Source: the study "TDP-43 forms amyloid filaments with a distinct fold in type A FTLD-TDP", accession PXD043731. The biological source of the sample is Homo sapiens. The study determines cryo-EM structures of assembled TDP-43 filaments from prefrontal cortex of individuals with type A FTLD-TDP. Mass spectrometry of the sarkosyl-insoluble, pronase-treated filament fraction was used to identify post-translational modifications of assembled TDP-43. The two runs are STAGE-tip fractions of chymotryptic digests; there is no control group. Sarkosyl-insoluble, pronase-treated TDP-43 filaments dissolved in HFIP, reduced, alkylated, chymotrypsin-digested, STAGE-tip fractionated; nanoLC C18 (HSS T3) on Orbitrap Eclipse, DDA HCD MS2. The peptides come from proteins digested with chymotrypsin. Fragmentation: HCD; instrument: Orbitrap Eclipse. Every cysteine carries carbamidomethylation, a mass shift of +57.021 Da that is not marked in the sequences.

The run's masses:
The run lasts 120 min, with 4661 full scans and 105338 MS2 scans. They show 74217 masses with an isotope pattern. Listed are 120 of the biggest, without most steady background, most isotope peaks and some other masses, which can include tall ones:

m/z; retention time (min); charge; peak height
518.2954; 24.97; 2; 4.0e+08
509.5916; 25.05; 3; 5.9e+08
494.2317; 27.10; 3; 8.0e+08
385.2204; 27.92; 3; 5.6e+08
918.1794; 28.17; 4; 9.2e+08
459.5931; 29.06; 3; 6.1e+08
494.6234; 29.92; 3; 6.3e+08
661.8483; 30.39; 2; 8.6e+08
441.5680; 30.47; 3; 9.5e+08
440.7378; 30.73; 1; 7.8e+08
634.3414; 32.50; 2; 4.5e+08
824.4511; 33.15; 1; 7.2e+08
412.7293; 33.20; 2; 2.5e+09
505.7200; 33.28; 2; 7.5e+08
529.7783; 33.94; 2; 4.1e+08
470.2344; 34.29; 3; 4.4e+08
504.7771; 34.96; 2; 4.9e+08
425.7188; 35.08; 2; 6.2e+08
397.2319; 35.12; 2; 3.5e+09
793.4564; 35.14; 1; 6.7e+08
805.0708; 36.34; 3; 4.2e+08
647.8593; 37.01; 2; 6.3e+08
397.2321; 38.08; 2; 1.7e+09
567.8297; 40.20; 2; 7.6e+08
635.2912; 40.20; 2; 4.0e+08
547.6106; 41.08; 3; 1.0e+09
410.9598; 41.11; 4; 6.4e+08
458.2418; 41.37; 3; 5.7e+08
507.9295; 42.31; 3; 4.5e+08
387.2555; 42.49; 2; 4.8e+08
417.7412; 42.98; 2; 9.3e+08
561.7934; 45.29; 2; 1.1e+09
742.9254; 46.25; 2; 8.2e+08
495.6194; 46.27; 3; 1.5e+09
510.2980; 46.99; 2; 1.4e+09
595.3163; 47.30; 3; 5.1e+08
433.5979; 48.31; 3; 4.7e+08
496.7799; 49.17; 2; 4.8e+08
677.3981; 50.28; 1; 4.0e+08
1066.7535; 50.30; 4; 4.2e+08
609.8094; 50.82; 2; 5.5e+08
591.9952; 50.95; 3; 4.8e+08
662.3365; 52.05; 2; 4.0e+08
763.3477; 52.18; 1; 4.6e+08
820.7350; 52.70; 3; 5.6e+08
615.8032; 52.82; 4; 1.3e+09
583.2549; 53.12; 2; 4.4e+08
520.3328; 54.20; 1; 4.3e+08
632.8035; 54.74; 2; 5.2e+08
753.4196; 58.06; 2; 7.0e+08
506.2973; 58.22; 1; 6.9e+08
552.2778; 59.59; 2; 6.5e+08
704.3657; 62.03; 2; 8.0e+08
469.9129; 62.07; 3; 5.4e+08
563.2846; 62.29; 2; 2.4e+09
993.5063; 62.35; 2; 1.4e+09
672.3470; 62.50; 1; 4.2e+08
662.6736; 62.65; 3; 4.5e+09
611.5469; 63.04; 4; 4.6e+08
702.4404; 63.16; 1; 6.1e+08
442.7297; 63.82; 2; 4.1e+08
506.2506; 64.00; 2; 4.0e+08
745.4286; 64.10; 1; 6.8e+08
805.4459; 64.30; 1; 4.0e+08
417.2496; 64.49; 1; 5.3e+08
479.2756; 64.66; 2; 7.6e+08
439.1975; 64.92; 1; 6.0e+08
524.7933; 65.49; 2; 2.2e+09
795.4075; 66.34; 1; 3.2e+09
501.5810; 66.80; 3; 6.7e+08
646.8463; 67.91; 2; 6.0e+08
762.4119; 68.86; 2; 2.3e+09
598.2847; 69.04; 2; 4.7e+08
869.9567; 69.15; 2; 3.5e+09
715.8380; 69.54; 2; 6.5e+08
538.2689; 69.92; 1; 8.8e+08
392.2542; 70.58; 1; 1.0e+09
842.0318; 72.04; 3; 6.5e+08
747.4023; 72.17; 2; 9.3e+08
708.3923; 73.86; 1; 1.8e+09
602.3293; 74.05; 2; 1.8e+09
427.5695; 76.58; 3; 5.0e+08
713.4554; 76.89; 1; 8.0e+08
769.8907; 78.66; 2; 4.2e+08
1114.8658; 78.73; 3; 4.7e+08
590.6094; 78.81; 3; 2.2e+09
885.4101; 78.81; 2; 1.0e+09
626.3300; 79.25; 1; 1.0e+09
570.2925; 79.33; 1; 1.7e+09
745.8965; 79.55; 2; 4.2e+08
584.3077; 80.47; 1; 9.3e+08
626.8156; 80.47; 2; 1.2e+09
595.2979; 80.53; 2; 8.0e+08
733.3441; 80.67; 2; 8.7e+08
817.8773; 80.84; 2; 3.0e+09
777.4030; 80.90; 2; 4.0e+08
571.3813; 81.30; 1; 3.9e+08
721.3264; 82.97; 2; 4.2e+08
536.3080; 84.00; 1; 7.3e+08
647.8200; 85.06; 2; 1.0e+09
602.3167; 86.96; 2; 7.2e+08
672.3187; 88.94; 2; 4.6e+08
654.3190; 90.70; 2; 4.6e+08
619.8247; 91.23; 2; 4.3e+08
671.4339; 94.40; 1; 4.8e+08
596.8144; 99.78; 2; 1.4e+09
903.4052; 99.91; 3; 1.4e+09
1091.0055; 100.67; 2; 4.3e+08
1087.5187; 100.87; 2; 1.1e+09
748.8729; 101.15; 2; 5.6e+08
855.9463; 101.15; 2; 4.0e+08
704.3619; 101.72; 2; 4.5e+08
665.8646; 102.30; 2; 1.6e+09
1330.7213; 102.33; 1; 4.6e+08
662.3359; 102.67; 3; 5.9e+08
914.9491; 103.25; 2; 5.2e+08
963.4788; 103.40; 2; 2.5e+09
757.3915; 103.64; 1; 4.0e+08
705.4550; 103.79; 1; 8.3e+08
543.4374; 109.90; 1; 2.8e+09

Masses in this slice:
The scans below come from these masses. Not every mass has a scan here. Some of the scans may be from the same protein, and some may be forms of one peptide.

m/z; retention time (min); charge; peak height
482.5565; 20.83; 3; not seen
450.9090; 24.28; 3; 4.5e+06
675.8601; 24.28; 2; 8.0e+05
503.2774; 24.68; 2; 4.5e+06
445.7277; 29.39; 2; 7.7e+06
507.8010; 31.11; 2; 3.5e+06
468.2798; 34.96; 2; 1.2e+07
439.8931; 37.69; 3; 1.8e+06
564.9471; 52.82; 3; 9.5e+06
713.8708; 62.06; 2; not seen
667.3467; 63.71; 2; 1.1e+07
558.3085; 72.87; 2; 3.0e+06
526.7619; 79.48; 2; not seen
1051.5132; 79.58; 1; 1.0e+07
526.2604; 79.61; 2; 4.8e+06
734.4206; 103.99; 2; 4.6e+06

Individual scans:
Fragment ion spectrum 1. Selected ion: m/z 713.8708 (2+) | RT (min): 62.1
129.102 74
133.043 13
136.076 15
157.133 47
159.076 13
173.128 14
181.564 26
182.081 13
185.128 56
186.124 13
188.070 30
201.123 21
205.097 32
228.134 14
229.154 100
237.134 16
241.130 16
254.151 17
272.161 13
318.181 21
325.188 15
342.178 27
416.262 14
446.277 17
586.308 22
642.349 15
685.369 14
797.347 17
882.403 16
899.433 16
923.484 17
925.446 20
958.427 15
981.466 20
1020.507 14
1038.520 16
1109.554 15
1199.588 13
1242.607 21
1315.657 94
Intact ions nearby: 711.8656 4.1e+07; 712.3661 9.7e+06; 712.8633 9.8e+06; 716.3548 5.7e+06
Ranking:
  LASAADDHTVKLW - 0.99
Fragment assignments: 185.13 = b2, 157.13 = a2, 205.10 = y1, 318.18 = y2, 1242.61 = y11, 981.47 = b10, 254.15 = b3-H2O, 446.28 = y3, 882.40 = b9, 325.19 = b4-H2O, 1109.55 = b11, 272.16 = b3

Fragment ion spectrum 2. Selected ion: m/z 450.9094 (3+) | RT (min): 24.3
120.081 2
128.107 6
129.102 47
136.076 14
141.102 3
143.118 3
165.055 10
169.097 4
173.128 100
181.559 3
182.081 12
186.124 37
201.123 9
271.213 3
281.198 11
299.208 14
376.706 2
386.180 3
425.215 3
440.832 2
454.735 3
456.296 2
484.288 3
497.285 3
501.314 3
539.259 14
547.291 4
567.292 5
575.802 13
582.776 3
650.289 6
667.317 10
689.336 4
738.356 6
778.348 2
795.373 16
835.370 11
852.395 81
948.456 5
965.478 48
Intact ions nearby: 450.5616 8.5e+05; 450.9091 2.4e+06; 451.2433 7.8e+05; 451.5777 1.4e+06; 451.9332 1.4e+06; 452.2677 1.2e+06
Ranking:
  SIGKIGGAQNRSY - 0.99
Fragment assignments: 173.13 = a2, 852.40 = y8, 965.48 = y9, 186.12 = int GK, 795.37 = y7, 299.21 = int IGK, 539.26 = y4, 136.08 = imm(Y), 575.80 = y11^2+, 182.08 = y1, 835.37 = y8-NH3, 667.32 = y5, 201.12 = b2, 738.36 = y6, 650.29 = y5-NH3, 948.46 = y9-NH3, 567.29 = y11-NH3^2+, 547.29 = y10^2+, 425.22 = y3, 778.35 = y7-NH3

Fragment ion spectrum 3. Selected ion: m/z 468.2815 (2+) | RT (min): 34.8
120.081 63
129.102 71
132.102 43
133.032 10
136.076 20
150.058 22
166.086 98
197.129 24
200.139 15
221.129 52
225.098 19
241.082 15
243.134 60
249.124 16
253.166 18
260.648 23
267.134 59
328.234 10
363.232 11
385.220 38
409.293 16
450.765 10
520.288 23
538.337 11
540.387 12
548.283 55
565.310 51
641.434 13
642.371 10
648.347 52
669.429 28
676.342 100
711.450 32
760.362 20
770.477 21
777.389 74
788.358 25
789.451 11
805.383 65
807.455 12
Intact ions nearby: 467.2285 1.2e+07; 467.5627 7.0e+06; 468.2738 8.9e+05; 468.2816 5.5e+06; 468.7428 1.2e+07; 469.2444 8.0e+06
Ranking:
  KAKVLETF - 0.99
Fragment assignments: 166.09 = y1, 120.08 = imm(F), 267.13 = y2, 669.43 = b6, 770.48 = b7, 249.12 = y2-H2O, 409.29 = b4-H2O, 200.14 = b2, 641.43 = a6, 807.46 = y7, 540.39 = b5, 789.45 = y7-H2O, 328.23 = b3

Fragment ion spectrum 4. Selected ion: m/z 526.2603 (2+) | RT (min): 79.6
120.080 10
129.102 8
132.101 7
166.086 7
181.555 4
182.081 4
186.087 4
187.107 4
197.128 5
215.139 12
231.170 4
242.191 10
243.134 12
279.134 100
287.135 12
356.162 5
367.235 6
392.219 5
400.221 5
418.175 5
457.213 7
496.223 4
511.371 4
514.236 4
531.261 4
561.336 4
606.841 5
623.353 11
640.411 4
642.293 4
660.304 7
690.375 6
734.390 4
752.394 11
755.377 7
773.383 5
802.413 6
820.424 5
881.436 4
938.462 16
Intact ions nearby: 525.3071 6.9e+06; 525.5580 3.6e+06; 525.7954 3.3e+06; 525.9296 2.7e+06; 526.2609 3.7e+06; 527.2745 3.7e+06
Ranking:
  ELMTGQLPY - 0.95
Fragment assignments: 279.13 = y2, 243.13 = b2, 287.14 = int TGQ, 215.14 = a2, 457.21 = b4-H2O, 660.30 = b6, 755.38 = b7-H2O, 356.16 = b3-H2O, 400.22 = int TGQL, 418.18 = int MTGQ, 773.38 = b7, 392.22 = y3, 642.29 = b6-H2O, 186.09 = int GQ, 514.24 = b5-H2O, 182.08 = y1
Probably co-isolated: RKLLEGEETRLSF, 3+, precursor 526.63. Ions: 166.09 = y1, 511.37 = b4, 623.35 = y5, 640.41 = b5, 752.39 = y6, 881.44 = y7, 938.46 = y8

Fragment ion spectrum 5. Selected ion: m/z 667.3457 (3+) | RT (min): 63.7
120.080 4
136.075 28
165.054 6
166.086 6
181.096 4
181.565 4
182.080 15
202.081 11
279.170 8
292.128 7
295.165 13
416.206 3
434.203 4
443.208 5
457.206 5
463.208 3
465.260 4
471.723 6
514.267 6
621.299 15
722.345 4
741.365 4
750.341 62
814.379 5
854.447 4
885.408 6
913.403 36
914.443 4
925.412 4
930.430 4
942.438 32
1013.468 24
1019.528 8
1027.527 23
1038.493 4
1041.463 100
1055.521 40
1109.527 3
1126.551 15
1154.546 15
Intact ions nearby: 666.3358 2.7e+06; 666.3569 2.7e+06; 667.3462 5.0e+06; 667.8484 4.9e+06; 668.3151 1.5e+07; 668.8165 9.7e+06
Ranking:
  SNINNRDQIIFMVGRGY selected as M+3 - 0.75
  another sequence or form - 0.25
Fragment assignments: 1055.52 = b9, 942.44 = b8, 136.08 = imm(Y), 1027.53 = a9, 182.08 = y1, 202.08 = b2, 471.72 = b8^2+, 814.38 = b7, 1038.49 = b9-NH3, 914.44 = a8, 120.08 = imm(F), 925.41 = b8-NH3, 463.21 = b8-NH3^2+

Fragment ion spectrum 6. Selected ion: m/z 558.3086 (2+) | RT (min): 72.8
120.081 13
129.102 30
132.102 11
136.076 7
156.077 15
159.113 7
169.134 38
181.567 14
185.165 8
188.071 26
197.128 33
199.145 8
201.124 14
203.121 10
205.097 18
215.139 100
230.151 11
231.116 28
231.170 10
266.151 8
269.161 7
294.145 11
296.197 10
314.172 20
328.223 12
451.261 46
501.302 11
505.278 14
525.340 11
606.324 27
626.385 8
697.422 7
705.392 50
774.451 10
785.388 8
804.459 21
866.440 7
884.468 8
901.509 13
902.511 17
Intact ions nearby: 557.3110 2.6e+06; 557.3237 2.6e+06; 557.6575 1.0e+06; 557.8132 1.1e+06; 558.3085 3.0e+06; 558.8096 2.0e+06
Ranking:
  [Acetyl]-ATPVVTKTAW - 0.99
Fragment assignments: 705.39 = y6, 451.26 = y8^2+, 606.32 = y5, 804.46 = y7, 205.10 = y1, 505.28 = y4, 901.51 = y8, 294.15 = b3-H2O, 525.34 = int PVVTK, 296.20 = int PVV, 626.39 = int PVVTKT

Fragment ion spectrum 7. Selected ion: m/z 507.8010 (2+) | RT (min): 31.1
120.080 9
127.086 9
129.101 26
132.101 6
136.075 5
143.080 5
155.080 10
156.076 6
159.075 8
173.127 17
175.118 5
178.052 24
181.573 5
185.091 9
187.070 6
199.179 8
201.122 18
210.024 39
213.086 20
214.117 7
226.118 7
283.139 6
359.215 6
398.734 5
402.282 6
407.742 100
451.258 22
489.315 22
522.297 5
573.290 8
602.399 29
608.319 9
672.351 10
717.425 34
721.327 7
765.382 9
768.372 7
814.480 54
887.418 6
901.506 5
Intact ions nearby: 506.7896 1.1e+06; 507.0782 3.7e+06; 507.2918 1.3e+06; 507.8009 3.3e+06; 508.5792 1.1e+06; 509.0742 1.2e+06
Ranking:
  LSPDLSKVR - 0.99
Fragment assignments: 407.74 = y7^2+, 814.48 = y7, 717.43 = y6, 602.40 = y5, 489.32 = y4, 451.26 = y8^2+, 213.09 = int PD, 201.12 = b2, 173.13 = a2, 185.09 = int SP, 359.22 = y6^2+, 402.28 = y3, 398.73 = y7-H2O^2+, 175.12 = y1, 901.51 = y8

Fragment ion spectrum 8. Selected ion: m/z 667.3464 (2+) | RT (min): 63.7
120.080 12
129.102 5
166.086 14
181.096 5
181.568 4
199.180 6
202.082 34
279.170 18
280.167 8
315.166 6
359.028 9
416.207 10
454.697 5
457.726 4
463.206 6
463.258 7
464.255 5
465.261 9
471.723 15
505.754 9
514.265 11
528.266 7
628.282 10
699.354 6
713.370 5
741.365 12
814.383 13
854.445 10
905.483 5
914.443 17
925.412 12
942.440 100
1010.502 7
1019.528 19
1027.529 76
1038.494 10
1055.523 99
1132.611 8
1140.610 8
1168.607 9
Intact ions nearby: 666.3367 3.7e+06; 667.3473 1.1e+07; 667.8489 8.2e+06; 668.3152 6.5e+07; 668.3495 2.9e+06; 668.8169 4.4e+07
Ranking:
  SNINNRDQIIF - 0.99
Fragment assignments: 942.44 = b8, 1055.52 = b9, 1027.53 = a9, 202.08 = b2, 1019.53 = y8, 279.17 = y2, 914.44 = a8, 471.72 = b8^2+, 166.09 = y1, 814.38 = b7, 925.41 = b8-NH3, 120.08 = imm(F), 1038.49 = b9-NH3, 1168.61 = b10, 1140.61 = a10, 1132.61 = y9, 528.27 = b9^2+, 463.21 = b8-NH3^2+, 699.35 = b6, 315.17 = b3, 905.48 = y7

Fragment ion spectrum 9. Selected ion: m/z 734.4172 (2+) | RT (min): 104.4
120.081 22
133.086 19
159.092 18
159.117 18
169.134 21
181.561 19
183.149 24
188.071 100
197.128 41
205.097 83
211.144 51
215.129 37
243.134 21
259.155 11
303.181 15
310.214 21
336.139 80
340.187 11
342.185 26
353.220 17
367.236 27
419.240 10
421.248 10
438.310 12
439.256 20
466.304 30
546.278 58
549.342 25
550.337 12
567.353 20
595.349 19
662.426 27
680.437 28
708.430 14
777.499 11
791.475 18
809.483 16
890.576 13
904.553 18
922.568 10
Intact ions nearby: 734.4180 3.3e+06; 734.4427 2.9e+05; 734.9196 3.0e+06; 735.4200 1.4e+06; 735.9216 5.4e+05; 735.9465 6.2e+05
Ranking:
  EIPVIGVTLPIMW - 0.99
Fragment assignments: 205.10 = y1, 336.14 = y2, 546.28 = y4, 466.30 = int PVIGV, 680.44 = a7, 367.24 = int PVIG, 342.19 = int PIM, 243.13 = b2, 310.21 = int IPV, 567.35 = int PVIGVT, 439.26 = b4, 904.55 = b9-H2O, 159.09 = imm(W), 791.48 = b8-H2O, 809.48 = b8, 708.43 = b7, 340.19 = b3, 922.57 = b9, 421.25 = b4-H2O

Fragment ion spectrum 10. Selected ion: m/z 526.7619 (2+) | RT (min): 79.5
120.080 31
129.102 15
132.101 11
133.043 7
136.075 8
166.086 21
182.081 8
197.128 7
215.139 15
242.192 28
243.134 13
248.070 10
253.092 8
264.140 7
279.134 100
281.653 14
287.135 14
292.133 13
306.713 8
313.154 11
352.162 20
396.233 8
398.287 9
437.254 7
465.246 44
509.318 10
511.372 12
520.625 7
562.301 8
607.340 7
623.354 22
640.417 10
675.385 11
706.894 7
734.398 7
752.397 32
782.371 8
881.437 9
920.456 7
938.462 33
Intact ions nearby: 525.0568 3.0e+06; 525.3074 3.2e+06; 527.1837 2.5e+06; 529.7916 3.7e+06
Ranking:
  ELMTGQLPY selected as M+1 - 0.40
  another sequence or form - 0.60
Fragment assignments: 279.13 = y2, 215.14 = a2, 287.14 = int TGQ, 243.13 = b2, 182.08 = y1, 136.08 = imm(Y)

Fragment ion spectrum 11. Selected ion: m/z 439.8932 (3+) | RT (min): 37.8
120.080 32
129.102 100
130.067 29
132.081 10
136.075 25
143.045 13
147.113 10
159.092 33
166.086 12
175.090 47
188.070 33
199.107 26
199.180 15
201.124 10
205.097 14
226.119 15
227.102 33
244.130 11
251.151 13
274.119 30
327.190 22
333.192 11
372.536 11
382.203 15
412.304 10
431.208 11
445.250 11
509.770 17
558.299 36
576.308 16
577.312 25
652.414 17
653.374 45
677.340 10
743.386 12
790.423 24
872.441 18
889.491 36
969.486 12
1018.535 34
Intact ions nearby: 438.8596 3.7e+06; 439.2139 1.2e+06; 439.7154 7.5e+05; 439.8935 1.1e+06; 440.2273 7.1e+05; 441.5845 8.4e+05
Ranking:
  MAPEVIRMQDK - 0.99
Fragment assignments: 129.10 = y1-H2O, 175.09 = a2, 889.49 = y7, 558.30 = y9^2+, 1018.54 = y8, 790.42 = y6, 509.77 = y8^2+, 445.25 = y7^2+, 244.13 = y2-H2O, 372.54 = y9^3+, 147.11 = y1, 677.34 = y5

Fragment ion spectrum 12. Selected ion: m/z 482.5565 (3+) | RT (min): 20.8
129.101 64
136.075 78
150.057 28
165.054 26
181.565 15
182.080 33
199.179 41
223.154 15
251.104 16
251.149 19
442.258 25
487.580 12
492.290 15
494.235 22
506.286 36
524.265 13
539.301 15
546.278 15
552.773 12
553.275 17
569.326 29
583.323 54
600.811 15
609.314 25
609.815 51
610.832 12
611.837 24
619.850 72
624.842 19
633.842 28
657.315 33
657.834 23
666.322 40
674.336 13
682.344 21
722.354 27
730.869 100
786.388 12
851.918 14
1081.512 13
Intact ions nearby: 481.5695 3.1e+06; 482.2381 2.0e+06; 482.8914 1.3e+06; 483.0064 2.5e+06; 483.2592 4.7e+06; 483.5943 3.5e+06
Ranking:
  HLQDYDQARHY - 0.99
Fragment assignments: 136.08 = imm(Y), 182.08 = y1, 657.32 = y5-NH3, 494.24 = b4, 251.15 = b2, 223.15 = a2, 546.28 = y4, 674.34 = y5

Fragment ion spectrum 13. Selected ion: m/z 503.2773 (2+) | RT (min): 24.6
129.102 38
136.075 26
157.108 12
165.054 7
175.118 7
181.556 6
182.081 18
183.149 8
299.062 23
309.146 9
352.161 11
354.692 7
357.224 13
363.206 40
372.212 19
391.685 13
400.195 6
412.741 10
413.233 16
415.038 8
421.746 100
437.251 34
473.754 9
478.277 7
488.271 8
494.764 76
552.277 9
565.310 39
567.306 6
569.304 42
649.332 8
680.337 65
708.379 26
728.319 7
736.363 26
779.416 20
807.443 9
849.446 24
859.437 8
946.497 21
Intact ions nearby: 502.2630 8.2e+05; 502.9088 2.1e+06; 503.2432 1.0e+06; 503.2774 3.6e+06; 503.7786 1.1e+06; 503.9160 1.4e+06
Ranking:
  RISPDRVY - 0.99
Fragment assignments: 494.76 = p-NH3^2+, 569.30 = b5, 363.21 = b6^2+, 437.25 = y3, 736.36 = y6, 708.38 = b6-NH3, 136.08 = imm(Y), 849.45 = y7, 182.08 = y1, 357.22 = b3, 412.74 = b7^2+, 807.44 = b7-NH3, 552.28 = y4, 649.33 = y5, 354.69 = b6-NH3^2+

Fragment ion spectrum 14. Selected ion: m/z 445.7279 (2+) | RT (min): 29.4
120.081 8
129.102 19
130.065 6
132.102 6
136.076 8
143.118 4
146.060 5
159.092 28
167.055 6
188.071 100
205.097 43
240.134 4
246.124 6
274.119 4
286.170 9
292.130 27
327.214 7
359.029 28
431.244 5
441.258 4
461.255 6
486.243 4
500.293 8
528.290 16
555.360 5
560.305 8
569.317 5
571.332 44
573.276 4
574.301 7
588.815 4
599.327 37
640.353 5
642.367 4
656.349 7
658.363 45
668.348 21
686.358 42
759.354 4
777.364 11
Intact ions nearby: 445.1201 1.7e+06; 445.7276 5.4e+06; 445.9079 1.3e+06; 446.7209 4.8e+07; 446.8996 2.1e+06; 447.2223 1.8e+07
Ranking:
  LGRNSASW - 0.99
Fragment assignments: 658.36 = a7, 571.33 = a6, 205.10 = y1, 686.36 = b7, 599.33 = b6, 159.09 = imm(W), 292.13 = y2, 668.35 = b7-H2O, 528.29 = b5, 777.36 = y7, 500.29 = a5, 327.21 = b3, 274.12 = y2-H2O, 759.35 = y7-H2O, 441.26 = b4, 143.12 = a2

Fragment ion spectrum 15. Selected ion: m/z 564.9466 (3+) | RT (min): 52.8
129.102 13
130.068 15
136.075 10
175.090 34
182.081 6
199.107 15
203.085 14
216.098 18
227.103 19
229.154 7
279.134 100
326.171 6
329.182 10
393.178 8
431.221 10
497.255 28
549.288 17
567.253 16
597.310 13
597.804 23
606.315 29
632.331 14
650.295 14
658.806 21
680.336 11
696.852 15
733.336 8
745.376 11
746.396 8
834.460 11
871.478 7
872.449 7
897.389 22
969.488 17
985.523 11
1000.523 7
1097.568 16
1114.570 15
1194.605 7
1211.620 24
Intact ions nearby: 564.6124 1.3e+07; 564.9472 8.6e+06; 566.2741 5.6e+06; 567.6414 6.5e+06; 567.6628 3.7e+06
Ranking:
  MAPEVIRMQDKNPY selected as M+1 - 0.90
Fragment assignments: 279.13 = y2, 175.09 = a2, 497.26 = y12^3+, 696.85 = y11^2+, 203.09 = b2, 632.33 = y10^2+, 745.38 = y12^2+, 136.08 = imm(Y), 393.18 = y3, 182.08 = y1, 326.17 = int PEV

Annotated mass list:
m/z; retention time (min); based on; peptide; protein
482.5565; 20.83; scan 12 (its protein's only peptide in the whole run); HLQDYDQARHY; TTC9C (rests on one peptide)
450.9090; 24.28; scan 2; SIGKIGGAQNRSY; MIF
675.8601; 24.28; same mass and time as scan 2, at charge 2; SIGKIGGAQNRSY; MIF
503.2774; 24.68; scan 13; RISPDRVY; MIF
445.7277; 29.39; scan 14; LGRNSASW; TRIM25
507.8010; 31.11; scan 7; LSPDLSKVR; BRAF
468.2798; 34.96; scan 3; KAKVLETF; TRIM25
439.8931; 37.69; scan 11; MAPEVIRMQDK; BRAF
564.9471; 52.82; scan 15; MAPEVIRMQDKNPY selected as M+1; BRAF
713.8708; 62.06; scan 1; LASAADDHTVKLW; KATNB1
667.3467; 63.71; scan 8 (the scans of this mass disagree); SNINNRDQIIF; BRAF
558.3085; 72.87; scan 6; [Acetyl]-ATPVVTKTAW; KATNB1
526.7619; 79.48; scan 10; ELMTGQLPY selected as M+1 (only a guess); BRAF, if the peptide is right
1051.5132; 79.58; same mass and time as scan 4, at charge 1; ELMTGQLPY; BRAF
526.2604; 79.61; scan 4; ELMTGQLPY; BRAF
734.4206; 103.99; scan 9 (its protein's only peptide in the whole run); EIPVIGVTLPIMW; SLC35B4 (rests on one peptide)

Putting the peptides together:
- Scans 1 and 6: 2 peptides of Katanin p80 WD40 repeat-containing subunit B1 (KATNB1, Q9BVA0). These scans cover residues 2-11 and 162-174 of its 655 residues.
- Scans 2 and 13: 2 peptides of Macrophage migration inhibitory factor (MIF, P14174). These scans cover residues 64-76 and 89-96 of its 115 residues.
- Scans 3 and 14: 2 peptides of E3 ubiquitin/ISG15 ligase TRIM25 (TRIM25, Q14258). These scans cover residues 437-444 and 542-549 of its 630 residues.
- Scans 4, 7, 8, 11 and 15: 5 peptides of Serine/threonine-protein kinase B-raf (BRAF, P15056). These scans cover residues 620-633, 648-667 and 674-682 of its 766 residues. Scans 5 and 10 may belong here too.